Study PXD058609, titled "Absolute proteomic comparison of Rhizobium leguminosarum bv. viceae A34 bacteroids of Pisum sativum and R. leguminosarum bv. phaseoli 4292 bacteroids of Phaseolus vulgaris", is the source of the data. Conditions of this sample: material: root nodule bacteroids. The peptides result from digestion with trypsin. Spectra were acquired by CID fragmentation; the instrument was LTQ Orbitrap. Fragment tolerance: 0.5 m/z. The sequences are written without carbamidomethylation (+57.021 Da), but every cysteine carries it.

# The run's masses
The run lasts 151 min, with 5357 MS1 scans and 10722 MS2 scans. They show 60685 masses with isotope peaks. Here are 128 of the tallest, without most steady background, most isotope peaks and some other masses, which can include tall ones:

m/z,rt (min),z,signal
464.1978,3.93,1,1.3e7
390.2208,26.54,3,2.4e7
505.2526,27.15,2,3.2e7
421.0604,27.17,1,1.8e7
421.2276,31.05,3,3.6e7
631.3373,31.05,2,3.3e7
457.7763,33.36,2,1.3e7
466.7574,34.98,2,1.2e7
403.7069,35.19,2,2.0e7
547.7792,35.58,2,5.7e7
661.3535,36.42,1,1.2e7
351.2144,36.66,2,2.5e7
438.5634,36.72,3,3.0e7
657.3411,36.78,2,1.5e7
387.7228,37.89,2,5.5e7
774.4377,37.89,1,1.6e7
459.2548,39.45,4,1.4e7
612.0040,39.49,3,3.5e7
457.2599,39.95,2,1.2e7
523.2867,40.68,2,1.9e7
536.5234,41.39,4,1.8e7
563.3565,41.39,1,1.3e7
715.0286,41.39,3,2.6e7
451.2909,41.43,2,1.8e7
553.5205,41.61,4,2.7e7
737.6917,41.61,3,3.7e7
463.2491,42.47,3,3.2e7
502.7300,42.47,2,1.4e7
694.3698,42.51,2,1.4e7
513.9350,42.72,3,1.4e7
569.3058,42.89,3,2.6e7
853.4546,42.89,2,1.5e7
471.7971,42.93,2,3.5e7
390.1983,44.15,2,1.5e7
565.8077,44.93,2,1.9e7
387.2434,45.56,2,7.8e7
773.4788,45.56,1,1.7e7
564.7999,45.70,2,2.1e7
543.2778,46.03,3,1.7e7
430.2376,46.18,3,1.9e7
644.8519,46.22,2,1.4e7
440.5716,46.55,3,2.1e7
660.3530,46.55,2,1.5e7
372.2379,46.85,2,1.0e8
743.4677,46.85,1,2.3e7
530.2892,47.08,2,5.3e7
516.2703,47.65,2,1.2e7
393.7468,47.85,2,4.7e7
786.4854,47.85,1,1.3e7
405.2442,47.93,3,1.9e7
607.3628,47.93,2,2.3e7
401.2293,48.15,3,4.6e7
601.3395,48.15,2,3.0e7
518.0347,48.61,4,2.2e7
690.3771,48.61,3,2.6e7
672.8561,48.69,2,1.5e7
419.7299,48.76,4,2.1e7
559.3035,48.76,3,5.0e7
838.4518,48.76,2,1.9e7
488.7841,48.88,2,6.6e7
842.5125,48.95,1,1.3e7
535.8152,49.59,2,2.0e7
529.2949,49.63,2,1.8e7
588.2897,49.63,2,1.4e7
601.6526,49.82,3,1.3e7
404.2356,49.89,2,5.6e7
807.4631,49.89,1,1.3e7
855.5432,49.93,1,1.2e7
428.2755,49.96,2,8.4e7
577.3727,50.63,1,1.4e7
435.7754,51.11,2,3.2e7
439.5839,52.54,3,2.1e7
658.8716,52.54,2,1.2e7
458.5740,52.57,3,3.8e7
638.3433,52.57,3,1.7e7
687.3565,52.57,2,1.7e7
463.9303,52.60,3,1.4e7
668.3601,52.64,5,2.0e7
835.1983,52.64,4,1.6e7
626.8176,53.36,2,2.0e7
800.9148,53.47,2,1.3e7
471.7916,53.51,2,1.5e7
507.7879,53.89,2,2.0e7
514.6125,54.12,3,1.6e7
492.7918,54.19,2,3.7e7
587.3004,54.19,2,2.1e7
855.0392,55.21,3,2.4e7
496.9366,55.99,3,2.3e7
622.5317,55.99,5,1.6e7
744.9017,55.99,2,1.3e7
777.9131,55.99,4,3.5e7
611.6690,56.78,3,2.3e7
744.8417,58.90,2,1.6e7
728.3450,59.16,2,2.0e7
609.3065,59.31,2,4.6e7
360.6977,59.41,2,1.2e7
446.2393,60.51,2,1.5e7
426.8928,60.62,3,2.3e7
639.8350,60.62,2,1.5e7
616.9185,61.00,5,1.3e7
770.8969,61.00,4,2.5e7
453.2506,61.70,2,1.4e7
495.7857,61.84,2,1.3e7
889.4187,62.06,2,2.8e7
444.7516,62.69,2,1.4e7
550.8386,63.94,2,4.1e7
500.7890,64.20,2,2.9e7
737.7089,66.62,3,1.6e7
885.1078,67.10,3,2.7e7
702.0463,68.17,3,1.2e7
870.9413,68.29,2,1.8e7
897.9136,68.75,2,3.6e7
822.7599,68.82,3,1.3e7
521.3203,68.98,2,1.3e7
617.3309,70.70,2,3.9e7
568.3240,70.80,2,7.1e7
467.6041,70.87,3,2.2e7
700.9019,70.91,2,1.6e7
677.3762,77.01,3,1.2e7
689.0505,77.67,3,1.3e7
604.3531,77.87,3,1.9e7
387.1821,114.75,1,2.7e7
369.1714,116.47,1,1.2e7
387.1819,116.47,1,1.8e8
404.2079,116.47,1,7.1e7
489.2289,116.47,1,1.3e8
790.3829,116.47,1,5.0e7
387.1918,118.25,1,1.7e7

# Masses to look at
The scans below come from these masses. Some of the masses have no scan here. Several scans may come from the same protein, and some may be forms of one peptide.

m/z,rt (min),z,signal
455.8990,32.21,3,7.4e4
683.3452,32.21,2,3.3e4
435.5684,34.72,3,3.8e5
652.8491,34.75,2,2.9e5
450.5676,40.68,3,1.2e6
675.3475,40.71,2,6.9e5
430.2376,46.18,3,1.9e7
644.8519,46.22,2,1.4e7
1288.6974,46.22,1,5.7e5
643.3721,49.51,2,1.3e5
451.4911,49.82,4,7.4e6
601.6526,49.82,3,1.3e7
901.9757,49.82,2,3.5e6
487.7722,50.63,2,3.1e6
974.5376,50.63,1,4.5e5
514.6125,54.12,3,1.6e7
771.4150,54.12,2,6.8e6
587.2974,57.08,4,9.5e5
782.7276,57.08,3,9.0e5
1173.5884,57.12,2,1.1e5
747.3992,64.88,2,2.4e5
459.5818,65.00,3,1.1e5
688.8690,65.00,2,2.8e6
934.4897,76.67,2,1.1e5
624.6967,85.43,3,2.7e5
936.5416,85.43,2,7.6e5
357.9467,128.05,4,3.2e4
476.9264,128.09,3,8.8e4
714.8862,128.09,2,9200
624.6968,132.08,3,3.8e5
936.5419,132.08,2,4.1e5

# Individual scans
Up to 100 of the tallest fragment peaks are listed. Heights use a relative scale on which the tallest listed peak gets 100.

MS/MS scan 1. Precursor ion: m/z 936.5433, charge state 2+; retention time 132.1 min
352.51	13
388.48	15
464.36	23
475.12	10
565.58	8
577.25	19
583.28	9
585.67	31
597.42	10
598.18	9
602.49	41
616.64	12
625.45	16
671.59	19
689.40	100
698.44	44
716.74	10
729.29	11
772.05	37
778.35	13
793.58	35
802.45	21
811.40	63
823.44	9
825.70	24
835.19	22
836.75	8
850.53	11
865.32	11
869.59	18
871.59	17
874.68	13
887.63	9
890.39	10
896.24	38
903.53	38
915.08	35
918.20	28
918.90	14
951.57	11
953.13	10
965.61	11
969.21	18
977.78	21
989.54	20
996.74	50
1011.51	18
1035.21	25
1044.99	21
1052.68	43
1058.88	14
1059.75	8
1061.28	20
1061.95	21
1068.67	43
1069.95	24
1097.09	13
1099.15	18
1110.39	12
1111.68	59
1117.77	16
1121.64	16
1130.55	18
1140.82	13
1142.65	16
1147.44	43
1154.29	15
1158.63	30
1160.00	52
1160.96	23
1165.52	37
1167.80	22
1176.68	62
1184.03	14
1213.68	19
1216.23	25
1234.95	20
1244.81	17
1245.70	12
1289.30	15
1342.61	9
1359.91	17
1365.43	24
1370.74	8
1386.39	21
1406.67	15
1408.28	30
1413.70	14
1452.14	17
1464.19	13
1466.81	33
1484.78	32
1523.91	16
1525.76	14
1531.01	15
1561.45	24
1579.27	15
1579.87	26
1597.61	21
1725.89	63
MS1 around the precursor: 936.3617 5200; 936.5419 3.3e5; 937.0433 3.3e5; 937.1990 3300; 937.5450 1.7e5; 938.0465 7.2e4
Marked peaks: y3 +LQK 388.48, y5 +DV 602.49, y6 +S 689.40, y7 +L 802.45, y8 +T 903.53, y11 +DGT 1176.68, b6 583.28, b8 +ID 811.40, b15 1484.78, b17 +LQ 1725.89, b6-H2O 565.58, b8-H2O 793.58, b9-H2O 850.53, b10-H2O 951.57, b11-H2O 1052.68, b15-H2O 1466.81, b16-H2O 1579.87
Plausible peptides:
* VLVIASIDGTTLSDVLQK [0.99]
Source protein: Periplasmic binding protein domain family protein (A4U53_02920, A0A179BR41)

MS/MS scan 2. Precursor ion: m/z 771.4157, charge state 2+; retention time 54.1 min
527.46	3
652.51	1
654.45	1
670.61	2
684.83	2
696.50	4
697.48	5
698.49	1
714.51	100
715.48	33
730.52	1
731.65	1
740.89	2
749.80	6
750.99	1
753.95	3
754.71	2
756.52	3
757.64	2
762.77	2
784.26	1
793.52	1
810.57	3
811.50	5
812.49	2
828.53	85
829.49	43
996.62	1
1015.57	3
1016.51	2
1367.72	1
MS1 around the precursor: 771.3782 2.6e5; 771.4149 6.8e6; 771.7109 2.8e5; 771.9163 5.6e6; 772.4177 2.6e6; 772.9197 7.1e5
Marked peaks: y7 714.51, y8 +D 829.49, y9 +W 1015.57, b5 527.46, b7 +WD 828.53, b9 +PA 996.62, y7-NH3 697.48, b7-H2O 810.57, y7-NH3 isotope 698.49, y7 isotope 715.48, y9 isotope 1016.51
Plausible peptides:
* VGTLRWDPATAQAR [0.90]
Source protein: Periplasmic binding protein domain family protein (A4U53_02920, A0A179BR41)

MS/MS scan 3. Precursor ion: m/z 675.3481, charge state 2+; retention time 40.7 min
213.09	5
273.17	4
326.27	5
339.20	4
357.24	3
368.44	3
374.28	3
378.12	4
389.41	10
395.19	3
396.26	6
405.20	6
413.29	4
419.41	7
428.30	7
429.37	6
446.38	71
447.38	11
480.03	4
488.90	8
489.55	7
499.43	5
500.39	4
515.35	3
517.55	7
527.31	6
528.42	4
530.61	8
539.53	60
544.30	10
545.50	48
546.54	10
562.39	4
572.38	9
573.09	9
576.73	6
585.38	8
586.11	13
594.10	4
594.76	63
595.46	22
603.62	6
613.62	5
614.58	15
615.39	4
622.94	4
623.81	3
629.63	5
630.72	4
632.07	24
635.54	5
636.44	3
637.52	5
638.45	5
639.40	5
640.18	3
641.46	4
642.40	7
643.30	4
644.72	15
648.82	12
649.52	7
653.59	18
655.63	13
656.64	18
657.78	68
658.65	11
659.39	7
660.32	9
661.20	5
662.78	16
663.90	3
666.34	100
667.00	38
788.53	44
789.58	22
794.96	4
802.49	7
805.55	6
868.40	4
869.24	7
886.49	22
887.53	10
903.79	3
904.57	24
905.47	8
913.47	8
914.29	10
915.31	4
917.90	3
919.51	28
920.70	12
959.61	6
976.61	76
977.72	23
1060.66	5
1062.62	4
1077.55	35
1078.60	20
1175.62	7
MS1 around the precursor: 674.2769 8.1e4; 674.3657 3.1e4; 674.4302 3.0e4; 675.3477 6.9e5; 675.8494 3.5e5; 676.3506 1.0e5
Marked peaks: y3 +TLR 389.41, y4 +G 446.38, y5 +V 545.50, y7 +DK 788.53, y8 +M 919.51, y9 +G 976.61, y10 +T 1077.55, y10 2+ 539.53, y12 2+ +GQ 632.07, b3 +SGQ 273.17, b4 +T 374.28, b6 +GM 562.39, b8 +DK 805.55, b9 +V 904.57, b11 +GT 1062.62, b12 +L 1175.62, y4-H2O 428.30, y9-NH3 959.61, y10-NH3 1060.66, b4-NH3 357.24, b5-H2O 413.29, b6-H2O 544.30, b7-H2O 659.39, b7-NH3 660.32, b9-H2O 886.49, p-H2O 2+ 666.34, y4 isotope 447.38, y5 isotope 546.54, y7 isotope 789.58, b9 isotope 905.47, y8 isotope 920.70, y9 isotope 977.72, y10 isotope 1078.60
Plausible peptides:
* SGQTGMDKVGTLR [0.99]
Source protein: Periplasmic binding protein domain family protein (A4U53_02920, A0A179BR41)

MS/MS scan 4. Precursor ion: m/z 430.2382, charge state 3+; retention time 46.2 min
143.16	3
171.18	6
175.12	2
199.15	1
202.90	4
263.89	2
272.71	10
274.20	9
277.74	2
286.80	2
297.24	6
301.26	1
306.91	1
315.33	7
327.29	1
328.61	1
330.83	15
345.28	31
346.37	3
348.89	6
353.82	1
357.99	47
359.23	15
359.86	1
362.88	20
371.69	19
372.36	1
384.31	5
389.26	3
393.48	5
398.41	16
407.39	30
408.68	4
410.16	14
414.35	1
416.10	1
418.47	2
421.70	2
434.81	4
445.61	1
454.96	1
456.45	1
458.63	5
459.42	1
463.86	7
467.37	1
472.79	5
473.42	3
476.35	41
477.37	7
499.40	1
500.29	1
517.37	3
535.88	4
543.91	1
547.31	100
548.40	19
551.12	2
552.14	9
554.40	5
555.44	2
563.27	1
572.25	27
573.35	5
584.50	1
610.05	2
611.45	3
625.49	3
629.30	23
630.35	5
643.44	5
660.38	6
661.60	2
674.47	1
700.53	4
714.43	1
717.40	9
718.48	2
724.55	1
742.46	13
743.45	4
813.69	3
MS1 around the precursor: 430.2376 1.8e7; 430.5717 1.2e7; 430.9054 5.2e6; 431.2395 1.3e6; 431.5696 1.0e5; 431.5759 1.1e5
Marked peaks: y3 +PTK 345.28, y4 +M 476.35, y5 +A 547.31, y5 2+ 274.20, y6 +I 660.38, y6 2+ 330.83, y7 +G 717.40, y11 2+ 552.14, b6 572.25, b6 2+ 286.80, b7 +G 629.30, b8 +I 742.46, b8 2+ 371.69, b9 2+ +A 407.39, b10 2+ +M 472.79, b3-H2O 297.24, b9-H2O 2+ 398.41, y4 isotope 477.37, y5 isotope 548.40, b6 isotope 573.35, b7 isotope 630.35, y7 isotope 718.48, b8 isotope 743.45
Plausible peptides:
* ADKGTVGIAMPTK [0.99]
Source protein: Periplasmic binding protein domain family protein (A4U53_02920, A0A179BR41)

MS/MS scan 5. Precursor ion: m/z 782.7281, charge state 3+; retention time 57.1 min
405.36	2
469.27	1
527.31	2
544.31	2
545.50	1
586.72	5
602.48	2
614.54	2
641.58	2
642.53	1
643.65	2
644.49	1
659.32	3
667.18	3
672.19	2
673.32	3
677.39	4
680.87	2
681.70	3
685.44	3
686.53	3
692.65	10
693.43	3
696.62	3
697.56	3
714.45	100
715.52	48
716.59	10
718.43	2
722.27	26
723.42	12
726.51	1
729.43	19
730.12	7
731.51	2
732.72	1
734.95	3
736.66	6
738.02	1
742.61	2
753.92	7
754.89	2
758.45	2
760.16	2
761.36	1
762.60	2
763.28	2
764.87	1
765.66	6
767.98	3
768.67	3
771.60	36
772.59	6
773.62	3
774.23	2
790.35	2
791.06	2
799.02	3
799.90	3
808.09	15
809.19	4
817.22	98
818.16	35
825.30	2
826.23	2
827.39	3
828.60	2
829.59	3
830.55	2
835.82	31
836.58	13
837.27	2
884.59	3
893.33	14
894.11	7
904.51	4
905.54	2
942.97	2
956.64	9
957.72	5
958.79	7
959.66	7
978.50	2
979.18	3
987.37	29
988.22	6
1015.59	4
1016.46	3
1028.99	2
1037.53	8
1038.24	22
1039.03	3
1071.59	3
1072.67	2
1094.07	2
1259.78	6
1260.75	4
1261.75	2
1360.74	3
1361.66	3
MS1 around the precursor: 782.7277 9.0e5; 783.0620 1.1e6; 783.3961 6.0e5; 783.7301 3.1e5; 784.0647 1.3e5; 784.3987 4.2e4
Marked peaks: y7 714.45, y9 +WD 1015.59, y13 2+ 722.27, y14 2+ +V 771.60, y15 2+ +K 835.82, y16 2+ +D 893.33, y19 2+ +TGM 1037.53, b7 677.39, b9 +KV 904.51, b15 2+ 817.22, b7-H2O 659.32, b15-H2O 2+ 808.09, y18 2+ or b19 2+ 987.37, y7 isotope 715.52, b9 isotope 905.54, y9 isotope 1016.46
Plausible peptides:
* SGQTGMDKVGTLRWDPATAQAR [0.99]
Source protein: Periplasmic binding protein domain family protein (A4U53_02920, A0A179BR41)

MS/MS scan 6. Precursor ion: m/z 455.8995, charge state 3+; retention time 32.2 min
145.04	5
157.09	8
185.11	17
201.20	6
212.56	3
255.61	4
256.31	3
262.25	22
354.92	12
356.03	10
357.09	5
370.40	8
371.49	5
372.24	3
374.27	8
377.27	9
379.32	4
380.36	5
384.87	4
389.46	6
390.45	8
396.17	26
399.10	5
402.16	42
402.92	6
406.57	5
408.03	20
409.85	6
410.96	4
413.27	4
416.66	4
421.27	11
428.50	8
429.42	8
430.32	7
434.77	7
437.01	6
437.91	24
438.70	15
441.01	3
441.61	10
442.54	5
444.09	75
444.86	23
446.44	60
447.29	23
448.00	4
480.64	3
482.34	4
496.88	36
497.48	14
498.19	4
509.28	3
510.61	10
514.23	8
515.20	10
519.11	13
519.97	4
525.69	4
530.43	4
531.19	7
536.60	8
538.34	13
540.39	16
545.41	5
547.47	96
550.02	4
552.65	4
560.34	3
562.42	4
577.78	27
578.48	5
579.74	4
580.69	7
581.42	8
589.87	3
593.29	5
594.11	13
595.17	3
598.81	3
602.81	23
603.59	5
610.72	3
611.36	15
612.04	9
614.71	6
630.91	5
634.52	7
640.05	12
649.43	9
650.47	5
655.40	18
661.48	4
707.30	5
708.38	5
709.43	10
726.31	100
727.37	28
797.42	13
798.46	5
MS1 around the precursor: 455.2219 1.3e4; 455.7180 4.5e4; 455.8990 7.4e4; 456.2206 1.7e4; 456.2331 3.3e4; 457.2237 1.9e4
Against scan 3, the neutral mass is about 16.00 Da heavier. The peaks in common include scan 3's b4, y4 and y5. Moved by the same mass, divided by the ion's charge: scan 3's y10 2+ to 547.47, y12 2+ to 640.05.
Marked peaks: y4 446.44, y5 +V 545.41, y9 2+ 496.88, y10 2+ +T 547.47, y11 2+ +Q 611.36, y12 2+ +G 640.05, b2 +SG 145.04, b4 +QT 374.27, b8-H2O 2+ or y11-H2O 3+ 402.16, y4 isotope 447.29
Plausible peptides:
* SGQTGM(+15.99)DKVGTLR [0.99]
Source protein: Periplasmic binding protein domain family protein (A4U53_02920, A0A179BR41)

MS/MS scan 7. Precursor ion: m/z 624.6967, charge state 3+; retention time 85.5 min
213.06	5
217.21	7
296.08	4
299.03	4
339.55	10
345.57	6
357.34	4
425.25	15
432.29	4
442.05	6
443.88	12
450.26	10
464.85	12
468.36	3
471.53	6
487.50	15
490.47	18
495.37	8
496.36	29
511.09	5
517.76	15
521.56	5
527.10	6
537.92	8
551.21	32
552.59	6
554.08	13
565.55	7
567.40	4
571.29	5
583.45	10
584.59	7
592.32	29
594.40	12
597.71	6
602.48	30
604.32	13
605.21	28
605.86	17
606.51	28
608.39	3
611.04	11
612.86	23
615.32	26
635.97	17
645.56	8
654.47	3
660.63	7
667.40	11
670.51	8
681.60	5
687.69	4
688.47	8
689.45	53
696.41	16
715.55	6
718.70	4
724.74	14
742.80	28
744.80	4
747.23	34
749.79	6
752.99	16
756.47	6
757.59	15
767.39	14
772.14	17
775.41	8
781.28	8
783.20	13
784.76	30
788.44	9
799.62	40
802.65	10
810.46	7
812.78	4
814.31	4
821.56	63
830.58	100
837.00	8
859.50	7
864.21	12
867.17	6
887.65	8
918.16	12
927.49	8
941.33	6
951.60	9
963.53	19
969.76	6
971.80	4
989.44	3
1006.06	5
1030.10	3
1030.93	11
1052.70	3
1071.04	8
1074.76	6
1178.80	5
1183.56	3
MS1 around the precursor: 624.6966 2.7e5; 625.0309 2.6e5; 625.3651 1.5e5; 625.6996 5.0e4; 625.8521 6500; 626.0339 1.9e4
The same neutral mass as scan 1, at another charge, but 47 min earlier. The peaks in common include scan 1's b6, y5, y6 and y7.
Marked peaks: y4 487.50, y5 +D 602.48, y6 +S 689.45, y7 +L 802.65, y12 2+ 645.56, y14 2+ +AS 724.74, y16 2+ +VI 830.58, b4 425.25, b5 +A 496.36, b6 +S 583.45, b7 +I 696.41, b10 +DGT 969.76, b12 2+ +TL 592.32, b13 2+ +S 635.97, b15 2+ +DV 742.80, b16 2+ +L 799.62, y15-H2O 2+ 772.14, y16-H2O 2+ 821.56, b10-H2O 951.60
Plausible peptides:
* VLVIASIDGTTLSDVLQK [0.99]
Source protein: Periplasmic binding protein domain family protein (A4U53_02920, A0A179BR41)

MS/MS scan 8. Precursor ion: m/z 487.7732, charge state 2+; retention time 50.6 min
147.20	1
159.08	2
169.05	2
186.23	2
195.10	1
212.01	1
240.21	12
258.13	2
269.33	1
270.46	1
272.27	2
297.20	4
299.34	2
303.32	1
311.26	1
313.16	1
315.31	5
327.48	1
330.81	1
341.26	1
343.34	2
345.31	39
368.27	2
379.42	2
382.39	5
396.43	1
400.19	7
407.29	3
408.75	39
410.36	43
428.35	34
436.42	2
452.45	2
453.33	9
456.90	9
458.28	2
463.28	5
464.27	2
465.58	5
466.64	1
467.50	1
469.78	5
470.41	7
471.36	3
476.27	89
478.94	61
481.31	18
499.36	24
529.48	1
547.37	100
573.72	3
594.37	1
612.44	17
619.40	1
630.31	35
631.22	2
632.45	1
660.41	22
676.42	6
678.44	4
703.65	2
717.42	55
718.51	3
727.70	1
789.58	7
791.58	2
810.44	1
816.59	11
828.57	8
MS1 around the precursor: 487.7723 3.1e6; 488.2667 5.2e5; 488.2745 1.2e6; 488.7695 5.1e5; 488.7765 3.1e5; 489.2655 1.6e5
Relative to scan 4, this peptide measures about 314.16 Da lighter. Shared peaks include scan 4's y3, y4, y5, y6 and y7. Shifted by that mass: that scan's b7 to 315.31 (b4 here), b8 to 428.35 (b5 here).
Marked peaks: y3 +PTK 345.31, y4 +M 476.27, y5 +A 547.37, y6 +I 660.41, y7 +G 717.42, y8 +V 816.59, y8 2+ 408.75, b2 +GT 159.08, b4 +VG 315.31, b5 +I 428.35, b6 +A 499.36, b7 +M 630.31, b9 +PT 828.57, y4-H2O 458.28, b3-H2O 240.21, b4-H2O 297.20, b5-H2O 410.36, b6-H2O 481.31, b7-H2O 612.44, p-H2O 2+ 478.94, b7 isotope 631.22, y7 isotope 718.51
Plausible peptides:
* GTVGIAMPTK [0.99]
Source protein: Periplasmic binding protein domain family protein (A4U53_02920, A0A179BR41)

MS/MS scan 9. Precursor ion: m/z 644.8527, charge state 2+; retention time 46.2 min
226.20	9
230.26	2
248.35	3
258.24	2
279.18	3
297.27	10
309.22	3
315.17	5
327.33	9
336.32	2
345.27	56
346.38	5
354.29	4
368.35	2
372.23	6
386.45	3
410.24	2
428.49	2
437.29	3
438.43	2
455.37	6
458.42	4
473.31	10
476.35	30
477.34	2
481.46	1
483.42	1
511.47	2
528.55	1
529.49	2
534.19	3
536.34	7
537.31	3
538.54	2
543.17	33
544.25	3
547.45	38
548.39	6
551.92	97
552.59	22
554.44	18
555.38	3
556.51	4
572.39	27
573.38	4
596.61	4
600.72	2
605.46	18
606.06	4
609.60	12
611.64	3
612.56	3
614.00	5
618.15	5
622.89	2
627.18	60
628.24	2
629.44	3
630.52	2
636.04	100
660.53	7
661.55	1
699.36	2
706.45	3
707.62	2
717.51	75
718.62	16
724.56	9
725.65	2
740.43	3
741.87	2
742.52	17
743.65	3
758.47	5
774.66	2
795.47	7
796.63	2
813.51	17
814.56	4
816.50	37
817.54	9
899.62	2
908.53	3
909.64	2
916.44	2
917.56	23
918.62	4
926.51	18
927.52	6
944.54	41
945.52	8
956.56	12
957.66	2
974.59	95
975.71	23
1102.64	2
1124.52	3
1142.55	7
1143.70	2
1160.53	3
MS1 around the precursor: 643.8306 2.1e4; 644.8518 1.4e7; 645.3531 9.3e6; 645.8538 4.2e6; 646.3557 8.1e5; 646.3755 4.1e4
The same neutral mass as scan 4, in a different charge state and at about the same time. Shared peaks include that scan's b7, b8, y3, y4, y5, y6, y7 and y11 2+.
Marked peaks: y2 +TK 248.35, y3 +P 345.27, y4 +M 476.35, y5 +A 547.45, y6 +I 660.53, y7 +G 717.51, y8 +V 816.50, y9 +T 917.56, y10 +G 974.59, y11 2+ +K 551.92, y12 2+ +D 609.60, b3 +ADK 315.17, b4 +G 372.23, b5 +T 473.31, b6 +V 572.39, b7 +G 629.44, b8 +I 742.52, b9 +A 813.51, b10 +M 944.54, y2-H2O 230.26, y3-H2O 327.33, y10-H2O 956.56, b3-H2O 297.27, b4-H2O 354.29, b5-H2O 455.37, b6-H2O 554.44, b8-H2O 724.56, b9-H2O 795.47, b10-H2O 926.51, p-H2O 2+ 636.04, y4 isotope 477.34, y5 isotope 548.39, b6 isotope 573.38, b7 isotope 630.52, y6 isotope 661.55, y7 isotope 718.62, b8-H2O isotope 725.65, b8 isotope 743.65, b9 isotope 814.56, y8 isotope 817.54, y9 isotope 918.62, b10 isotope 945.52, y10 isotope 975.71
Plausible peptides:
* ADKGTVGIAMPTK [0.99]
Source protein: Periplasmic binding protein domain family protein (A4U53_02920, A0A179BR41)

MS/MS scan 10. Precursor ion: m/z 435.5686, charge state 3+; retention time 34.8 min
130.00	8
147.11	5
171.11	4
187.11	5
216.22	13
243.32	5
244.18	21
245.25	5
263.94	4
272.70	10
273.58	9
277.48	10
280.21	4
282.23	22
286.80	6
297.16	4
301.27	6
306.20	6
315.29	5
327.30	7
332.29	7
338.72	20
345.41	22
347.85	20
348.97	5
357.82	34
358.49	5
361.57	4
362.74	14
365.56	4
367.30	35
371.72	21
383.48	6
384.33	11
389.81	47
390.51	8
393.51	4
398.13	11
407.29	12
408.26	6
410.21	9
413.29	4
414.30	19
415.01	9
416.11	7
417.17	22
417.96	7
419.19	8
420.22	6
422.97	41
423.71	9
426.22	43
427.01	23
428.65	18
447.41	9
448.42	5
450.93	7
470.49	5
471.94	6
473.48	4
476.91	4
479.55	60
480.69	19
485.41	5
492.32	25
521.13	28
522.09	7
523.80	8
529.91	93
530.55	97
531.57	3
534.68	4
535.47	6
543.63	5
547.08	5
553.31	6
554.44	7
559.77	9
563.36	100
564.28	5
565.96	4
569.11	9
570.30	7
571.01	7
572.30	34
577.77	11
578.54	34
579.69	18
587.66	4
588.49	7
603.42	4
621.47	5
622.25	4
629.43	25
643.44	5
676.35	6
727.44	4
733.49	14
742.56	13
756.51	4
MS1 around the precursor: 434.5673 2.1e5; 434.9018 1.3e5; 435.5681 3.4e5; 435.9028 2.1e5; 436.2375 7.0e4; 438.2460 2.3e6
Relative to scan 4, the neutral mass is about 15.99 Da heavier. The peaks in common include that scan's b6, b7, b8, b8 2+, b9 2+ and y3. Moved by the same mass, divided by the ion's charge: that scan's y4 to 492.32, y5 to 563.36, y5 2+ to 282.23, y6 to 676.35, y6 2+ to 338.72.
Marked peaks: y1 +K 147.11, y3 +PT 345.41, y4 +M(+15.99) 492.32, y5 +A 563.36, y5 2+ 282.23, y6 +I 676.35, y6 2+ 338.72, y7 +G 733.49, y7 2+ 367.30, y8 2+ +V 417.17, y11 2+ +KGT 559.77, b2 +AD 187.11, b6 572.30, b7 +G 629.43, b8 +I 742.56, b8 2+ 371.72, b9 2+ +A 407.29, y5 isotope 564.28
Plausible peptides:
* ADKGTVGIAM(+15.99)PTK [0.99]
Source protein: Periplasmic binding protein domain family protein (A4U53_02920, A0A179BR41)

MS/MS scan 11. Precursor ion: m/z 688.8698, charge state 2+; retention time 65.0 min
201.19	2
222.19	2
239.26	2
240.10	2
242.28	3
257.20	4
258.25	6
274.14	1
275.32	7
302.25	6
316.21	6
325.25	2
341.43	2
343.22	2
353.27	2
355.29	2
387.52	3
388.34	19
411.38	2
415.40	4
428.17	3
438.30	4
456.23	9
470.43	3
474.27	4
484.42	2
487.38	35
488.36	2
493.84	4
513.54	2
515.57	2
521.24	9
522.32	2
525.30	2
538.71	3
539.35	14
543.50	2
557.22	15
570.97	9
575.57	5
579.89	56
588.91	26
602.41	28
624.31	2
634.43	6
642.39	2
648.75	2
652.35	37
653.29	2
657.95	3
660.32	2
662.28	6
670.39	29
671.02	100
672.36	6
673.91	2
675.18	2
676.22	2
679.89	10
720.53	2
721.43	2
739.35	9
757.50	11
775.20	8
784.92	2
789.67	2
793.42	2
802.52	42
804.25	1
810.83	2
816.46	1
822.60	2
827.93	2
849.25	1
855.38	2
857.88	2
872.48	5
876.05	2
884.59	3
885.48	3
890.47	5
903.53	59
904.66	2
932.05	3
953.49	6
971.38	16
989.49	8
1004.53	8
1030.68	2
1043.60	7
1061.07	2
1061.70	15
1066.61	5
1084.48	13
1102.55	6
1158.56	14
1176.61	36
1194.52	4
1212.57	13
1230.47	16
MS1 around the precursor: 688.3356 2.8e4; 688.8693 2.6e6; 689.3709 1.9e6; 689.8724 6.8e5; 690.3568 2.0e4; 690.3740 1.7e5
Relative to scan 7, this peptide measures about 495.34 Da lighter. Shared peaks include scan 7's y4, y5 and y7. Shifted by that mass: that scan's b7 to 201.19 (b2 here), b10 to 474.27 (b5 here).
Marked peaks: y2 +QK 275.32, y3 +L 388.34, y4 +V 487.38, y5 +D 602.41, y7 +LS 802.52, y8 +T 903.53, y9 +T 1004.53, y10 +G 1061.70, y11 +D 1176.61, y11 2+ 588.91, b2 +SI 201.19, b3 +D 316.21, b5 +GT 474.27, b9 890.47, b10 +V 989.49, b11 +L 1102.55, y2-H2O 257.20, y2-NH3 258.25, y4-NH3 470.43, y6-NH3 672.36, y10-H2O 1043.60, y11-H2O 1158.56, y11-H2O 2+ 579.89, b4-H2O 355.29, b5-H2O 456.23, b6-H2O 557.22, b7-H2O 670.39, b8-H2O 757.50, b9-H2O 872.48, b12-H2O 1212.57, p-H2O 2+ 679.89, y4 isotope 488.36, y8 isotope 904.66
Plausible peptides:
* SIDGTTLSDVLQK [0.99]
Source protein: Periplasmic binding protein domain family protein (A4U53_02920, A0A179BR41)

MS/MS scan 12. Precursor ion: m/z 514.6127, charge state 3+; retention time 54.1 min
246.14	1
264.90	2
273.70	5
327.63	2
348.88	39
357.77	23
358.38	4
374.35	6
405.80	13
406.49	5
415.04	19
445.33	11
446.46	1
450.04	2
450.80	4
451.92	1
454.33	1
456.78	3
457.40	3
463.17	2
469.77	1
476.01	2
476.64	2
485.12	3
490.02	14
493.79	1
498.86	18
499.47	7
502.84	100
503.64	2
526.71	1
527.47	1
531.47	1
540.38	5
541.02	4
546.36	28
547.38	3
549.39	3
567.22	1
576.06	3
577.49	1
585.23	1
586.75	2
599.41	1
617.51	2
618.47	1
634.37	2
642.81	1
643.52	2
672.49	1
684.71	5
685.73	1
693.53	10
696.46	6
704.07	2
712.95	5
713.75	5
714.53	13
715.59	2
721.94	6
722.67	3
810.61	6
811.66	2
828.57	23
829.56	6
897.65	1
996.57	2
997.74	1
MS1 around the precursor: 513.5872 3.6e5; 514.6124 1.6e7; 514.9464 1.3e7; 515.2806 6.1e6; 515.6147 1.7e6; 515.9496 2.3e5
Relative to scan 5, this peptide measures about 804.35 Da lighter. Shared peaks include that scan's y7 and y13 2+. Shifted by that mass, divided by the ion's charge: scan 5's b15 2+ to 415.04 (b7 2+ here).
Marked peaks: y3 +QAR 374.35, y4 +A 445.33, y5 +T 546.36, y6 +A 617.51, y7 +P 714.53, y7 2+ 357.77, y12 2+ 693.53, y13 2+ +G 721.94, b7 828.57, b7 2+ 415.04, b9 2+ +PA 498.86, b10 2+ +T 549.39, y7-H2O 2+ 348.88, b7-H2O 810.61, b7-H2O 2+ 405.80, b9-H2O 2+ 490.02, b10-H2O 2+ 540.38, y4 isotope 446.46, y5 isotope 547.38, y7 isotope 715.59, b7-H2O isotope 811.66
Plausible peptides:
* VGTLRWDPATAQAR [0.99]
Source protein: Periplasmic binding protein domain family protein (A4U53_02920, A0A179BR41)

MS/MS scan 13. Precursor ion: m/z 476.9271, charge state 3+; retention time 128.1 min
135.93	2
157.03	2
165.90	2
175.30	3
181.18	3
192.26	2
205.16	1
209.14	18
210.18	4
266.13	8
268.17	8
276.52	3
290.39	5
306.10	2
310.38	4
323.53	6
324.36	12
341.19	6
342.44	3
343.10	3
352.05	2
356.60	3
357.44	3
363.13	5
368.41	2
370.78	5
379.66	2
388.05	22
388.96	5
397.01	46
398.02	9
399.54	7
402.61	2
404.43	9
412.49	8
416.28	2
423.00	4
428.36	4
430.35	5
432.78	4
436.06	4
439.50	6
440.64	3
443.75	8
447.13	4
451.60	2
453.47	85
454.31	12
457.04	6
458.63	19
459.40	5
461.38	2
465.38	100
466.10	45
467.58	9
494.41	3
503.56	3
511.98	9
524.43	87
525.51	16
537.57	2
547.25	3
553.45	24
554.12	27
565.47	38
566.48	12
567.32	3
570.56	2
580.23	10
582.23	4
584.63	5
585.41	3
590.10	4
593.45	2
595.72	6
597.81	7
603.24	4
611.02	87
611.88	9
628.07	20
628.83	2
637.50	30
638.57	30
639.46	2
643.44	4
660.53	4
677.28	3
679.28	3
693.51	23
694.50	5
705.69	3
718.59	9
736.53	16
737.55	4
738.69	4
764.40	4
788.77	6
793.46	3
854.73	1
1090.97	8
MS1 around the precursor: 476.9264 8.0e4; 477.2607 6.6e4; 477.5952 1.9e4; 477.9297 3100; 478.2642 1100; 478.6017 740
Marked peaks: y1 +R 175.30, y2 +D 290.39, y4 +AY 524.43, y5 +I 637.50, y6 +V 736.53, y10 2+ 553.45, y11 2+ +D 611.02, b2 +AH 209.14, b3 +D 324.36, b6 +AGI 565.47, b7 +K 693.51, b8 2+ +V 397.01, b12 2+ 628.07, y6-H2O 718.59, b8-H2O 2+ 388.05, b9 2+ or y3 453.47, y4 isotope 525.51, b6 isotope 566.48, b7 isotope 694.50, y6 isotope 737.55
Plausible peptides:
* AHDAGIKVIAYDR [0.99]
Source protein: Periplasmic binding protein domain family protein (A4U53_02920, A0A179BR41)

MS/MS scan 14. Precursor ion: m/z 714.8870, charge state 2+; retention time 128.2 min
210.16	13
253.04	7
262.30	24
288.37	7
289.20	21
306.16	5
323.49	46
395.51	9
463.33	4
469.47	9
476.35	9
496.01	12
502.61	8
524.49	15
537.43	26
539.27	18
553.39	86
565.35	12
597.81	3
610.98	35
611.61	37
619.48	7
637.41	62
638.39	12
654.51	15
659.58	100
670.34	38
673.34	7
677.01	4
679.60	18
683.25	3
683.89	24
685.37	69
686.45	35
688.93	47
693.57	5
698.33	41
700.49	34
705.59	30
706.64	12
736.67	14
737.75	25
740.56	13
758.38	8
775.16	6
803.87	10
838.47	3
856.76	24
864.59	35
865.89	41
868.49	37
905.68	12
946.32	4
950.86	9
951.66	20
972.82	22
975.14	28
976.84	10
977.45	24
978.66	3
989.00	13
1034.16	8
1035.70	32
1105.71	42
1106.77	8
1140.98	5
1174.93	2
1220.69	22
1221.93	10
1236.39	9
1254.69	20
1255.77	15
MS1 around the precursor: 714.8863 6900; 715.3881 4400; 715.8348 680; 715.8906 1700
Same neutral mass as scan 13, in a different charge state and at about the same time. Shared peaks include scan 13's b6, b7, y4, y5, y6, y10 2+ and y11 2+.
Marked peaks: y4 524.49, y5 +I 637.41, y6 +V 736.67, y7 +K 864.59, y8 +I 977.45, y10 +AG 1105.71, y10 2+ 553.39, y11 +D 1220.69, y11 2+ 610.98, y12 2+ +H 679.60, b6 565.35, b7 +K 693.57, b9 +VI 905.68, b10 +A 976.84, b12 +YD 1254.69, b3-H2O 306.16, p-H2O 2+ 705.59, y5 isotope 638.39, y10 isotope 1106.77, b12 isotope 1255.77
Plausible peptides:
* AHDAGIKVIAYDR [0.99]
Source protein: Periplasmic binding protein domain family protein (A4U53_02920, A0A179BR41)

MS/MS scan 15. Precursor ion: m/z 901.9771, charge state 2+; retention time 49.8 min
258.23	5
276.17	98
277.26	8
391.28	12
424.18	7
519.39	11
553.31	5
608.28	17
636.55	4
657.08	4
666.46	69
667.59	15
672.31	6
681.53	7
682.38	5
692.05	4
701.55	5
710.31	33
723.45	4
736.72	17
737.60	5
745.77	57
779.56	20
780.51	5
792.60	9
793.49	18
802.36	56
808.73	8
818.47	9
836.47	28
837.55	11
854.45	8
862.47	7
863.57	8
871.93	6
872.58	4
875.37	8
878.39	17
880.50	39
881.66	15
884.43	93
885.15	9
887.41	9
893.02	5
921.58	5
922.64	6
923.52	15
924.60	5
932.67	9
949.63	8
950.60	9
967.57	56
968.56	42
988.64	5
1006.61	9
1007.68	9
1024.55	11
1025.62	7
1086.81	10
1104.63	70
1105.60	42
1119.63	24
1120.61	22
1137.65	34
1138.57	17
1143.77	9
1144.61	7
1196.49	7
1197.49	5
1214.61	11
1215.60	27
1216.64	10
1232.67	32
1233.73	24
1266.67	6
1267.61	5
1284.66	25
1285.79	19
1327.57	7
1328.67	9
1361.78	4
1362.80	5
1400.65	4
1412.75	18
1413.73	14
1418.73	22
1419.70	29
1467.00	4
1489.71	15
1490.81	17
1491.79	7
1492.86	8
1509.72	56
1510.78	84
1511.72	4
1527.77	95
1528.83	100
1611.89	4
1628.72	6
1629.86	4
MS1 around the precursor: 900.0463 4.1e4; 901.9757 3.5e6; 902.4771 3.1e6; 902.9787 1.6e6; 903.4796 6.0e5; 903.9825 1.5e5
Marked peaks: y2 +TR 276.17, y3 +D 391.28, y4 +K 519.39, y5 +F 666.46, y6 +I 779.56, y7 +T 880.50, y8 +S 967.57, y9 +H 1104.63, y10 +Q 1232.67, y11 +E 1361.78, y12 +G 1418.73, y12 2+ 710.31, y13 +A 1489.71, y13 2+ 745.77, y14 2+ +I 802.36, b8 836.47, b9 +S 923.52, b10 +T 1024.55, b11 +I 1137.65, b12 +F 1284.66, b13 +K 1412.75, b14 +D 1527.77, b15 +T 1628.72, y2-H2O 258.23, y7-H2O 862.47, y7-NH3 863.57, y8-H2O 949.63, y8-NH3 950.60, y10-H2O 1214.61, y10-NH3 1215.60, y12-H2O 1400.65, b5-H2O 424.18, b6-H2O 553.31, b8-H2O 818.47, b10-H2O 1006.61, b11-H2O 1119.63, b12-H2O 1266.67, b14-H2O 1509.72, b14-NH3 1510.78, b15-NH3 1611.89, p-H2O 2+ 893.02, y5 isotope 667.59, y6 isotope 780.51, b8 isotope 837.55, y7 isotope 881.66, b9 isotope 924.60, y8 isotope 968.56, b10 isotope 1025.62, y9 isotope 1105.60, b11 isotope 1138.57, y10-NH3 isotope 1216.64, y10 isotope 1233.73, b12 isotope 1285.79, b13 isotope 1413.73, y13 isotope 1490.81, b14-NH3 isotope 1511.72, b14 isotope 1528.83, b15 isotope 1629.86
Plausible peptides:
* SIIAGEQHSTIFKDTR [0.99]
Source protein: Periplasmic binding protein domain family protein (A4U53_02920, A0A179BR41)

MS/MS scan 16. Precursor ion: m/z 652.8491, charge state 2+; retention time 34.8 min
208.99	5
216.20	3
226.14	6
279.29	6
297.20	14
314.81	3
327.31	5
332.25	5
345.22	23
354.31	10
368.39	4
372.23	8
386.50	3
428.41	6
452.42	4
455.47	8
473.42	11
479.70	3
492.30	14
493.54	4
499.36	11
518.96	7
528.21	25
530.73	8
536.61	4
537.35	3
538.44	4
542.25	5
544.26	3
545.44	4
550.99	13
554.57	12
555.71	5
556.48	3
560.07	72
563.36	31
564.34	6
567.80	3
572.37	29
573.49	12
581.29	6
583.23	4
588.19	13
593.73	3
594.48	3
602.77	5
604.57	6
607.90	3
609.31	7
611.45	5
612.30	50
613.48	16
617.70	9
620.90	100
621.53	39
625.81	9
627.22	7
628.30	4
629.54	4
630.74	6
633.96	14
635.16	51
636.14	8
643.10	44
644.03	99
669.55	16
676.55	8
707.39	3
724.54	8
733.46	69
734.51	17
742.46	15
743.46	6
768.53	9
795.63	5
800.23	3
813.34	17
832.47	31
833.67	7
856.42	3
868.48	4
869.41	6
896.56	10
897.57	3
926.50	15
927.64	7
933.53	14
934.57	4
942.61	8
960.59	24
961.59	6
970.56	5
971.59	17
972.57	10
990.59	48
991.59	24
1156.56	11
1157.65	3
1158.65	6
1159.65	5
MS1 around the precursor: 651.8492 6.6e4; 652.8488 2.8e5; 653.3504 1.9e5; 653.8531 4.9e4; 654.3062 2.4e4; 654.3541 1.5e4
Same neutral mass as scan 10, at another charge and at about the same time. Shared peaks include scan 10's b6, b8, y3, y4, y5, y6, y7 and y11 2+.
Marked peaks: y3 +PTK 345.22, y4 +M(+15.99) 492.30, y5 +A 563.36, y6 +I 676.55, y7 +G 733.46, y8 +V 832.47, y9 +T 933.53, y10 +G 990.59, y11 2+ +K 560.07, b4 372.23, b5 +T 473.42, b6 +V 572.37, b8 +GI 742.46, b10 +AM(+15.99) 960.59, b12 +PT 1158.65, y3-H2O 327.31, y11-H2O 2+ 550.99, b3-H2O 297.20, b4-H2O 354.31, b7-H2O 611.45, b8-H2O 724.54, b10-H2O 942.61, p-H2O 2+ 644.03, y5 isotope 564.34, b6 isotope 573.49, y7 isotope 734.51, b8 isotope 743.46, y8 isotope 833.67, y9 isotope 934.57, b10 isotope 961.59, y10 isotope 991.59, b12 isotope 1159.65
Plausible peptides:
* ADKGTVGIAM(+15.99)PTK [0.99]
Source protein: Periplasmic binding protein domain family protein (A4U53_02920, A0A179BR41)

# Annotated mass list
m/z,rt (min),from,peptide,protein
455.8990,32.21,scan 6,SGQTGM(+15.99)DKVGTLR,Periplasmic binding protein domain family protein (A0A179BR41)
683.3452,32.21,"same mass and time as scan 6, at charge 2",SGQTGM(+15.99)DKVGTLR,Periplasmic binding protein domain family protein (A0A179BR41)
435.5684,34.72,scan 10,ADKGTVGIAM(+15.99)PTK,Periplasmic binding protein domain family protein (A0A179BR41)
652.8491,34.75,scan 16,ADKGTVGIAM(+15.99)PTK,Periplasmic binding protein domain family protein (A0A179BR41)
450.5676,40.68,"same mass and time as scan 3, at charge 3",SGQTGMDKVGTLR,Periplasmic binding protein domain family protein (A0A179BR41)
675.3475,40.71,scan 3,SGQTGMDKVGTLR,Periplasmic binding protein domain family protein (A0A179BR41)
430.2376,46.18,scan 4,ADKGTVGIAMPTK,Periplasmic binding protein domain family protein (A0A179BR41)
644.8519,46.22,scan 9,ADKGTVGIAMPTK,Periplasmic binding protein domain family protein (A0A179BR41)
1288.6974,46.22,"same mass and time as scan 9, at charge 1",ADKGTVGIAMPTK,Periplasmic binding protein domain family protein (A0A179BR41)
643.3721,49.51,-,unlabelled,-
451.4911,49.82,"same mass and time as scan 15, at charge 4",SIIAGEQHSTIFKDTR,Periplasmic binding protein domain family protein (A0A179BR41)
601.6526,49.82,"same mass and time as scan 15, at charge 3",SIIAGEQHSTIFKDTR,Periplasmic binding protein domain family protein (A0A179BR41)
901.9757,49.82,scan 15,SIIAGEQHSTIFKDTR,Periplasmic binding protein domain family protein (A0A179BR41)
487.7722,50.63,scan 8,GTVGIAMPTK,Periplasmic binding protein domain family protein (A0A179BR41)
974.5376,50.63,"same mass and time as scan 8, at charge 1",GTVGIAMPTK,Periplasmic binding protein domain family protein (A0A179BR41)
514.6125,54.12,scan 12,VGTLRWDPATAQAR,Periplasmic binding protein domain family protein (A0A179BR41)
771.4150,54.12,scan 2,VGTLRWDPATAQAR,Periplasmic binding protein domain family protein (A0A179BR41)
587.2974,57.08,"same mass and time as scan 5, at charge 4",SGQTGMDKVGTLRWDPATAQAR,Periplasmic binding protein domain family protein (A0A179BR41)
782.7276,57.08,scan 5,SGQTGMDKVGTLRWDPATAQAR,Periplasmic binding protein domain family protein (A0A179BR41)
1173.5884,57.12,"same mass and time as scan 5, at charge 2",SGQTGMDKVGTLRWDPATAQAR,Periplasmic binding protein domain family protein (A0A179BR41)
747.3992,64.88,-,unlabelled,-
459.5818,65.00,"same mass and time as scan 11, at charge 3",SIDGTTLSDVLQK,Periplasmic binding protein domain family protein (A0A179BR41)
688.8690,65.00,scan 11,SIDGTTLSDVLQK,Periplasmic binding protein domain family protein (A0A179BR41)
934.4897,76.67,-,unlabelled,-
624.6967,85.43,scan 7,VLVIASIDGTTLSDVLQK,Periplasmic binding protein domain family protein (A0A179BR41)
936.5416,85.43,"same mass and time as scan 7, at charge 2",VLVIASIDGTTLSDVLQK,Periplasmic binding protein domain family protein (A0A179BR41)
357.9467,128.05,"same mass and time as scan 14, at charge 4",AHDAGIKVIAYDR,Periplasmic binding protein domain family protein (A0A179BR41)
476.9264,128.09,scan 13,AHDAGIKVIAYDR,Periplasmic binding protein domain family protein (A0A179BR41)
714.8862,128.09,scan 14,AHDAGIKVIAYDR,Periplasmic binding protein domain family protein (A0A179BR41)
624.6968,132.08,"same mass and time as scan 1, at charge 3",VLVIASIDGTTLSDVLQK,Periplasmic binding protein domain family protein (A0A179BR41)
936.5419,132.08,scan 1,VLVIASIDGTTLSDVLQK,Periplasmic binding protein domain family protein (A0A179BR41)

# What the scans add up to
- Scans 1, 2, 3, 4, 5, 6, 7, 8, 9, 10, 11, 12, 13, 14, 15 and 16: 9 peptides of Periplasmic binding protein domain family protein (A4U53_02920, A0A179BR41). These scans cover residues 25-37, 86-116, 194-215 and 274-289 of its 354 residues.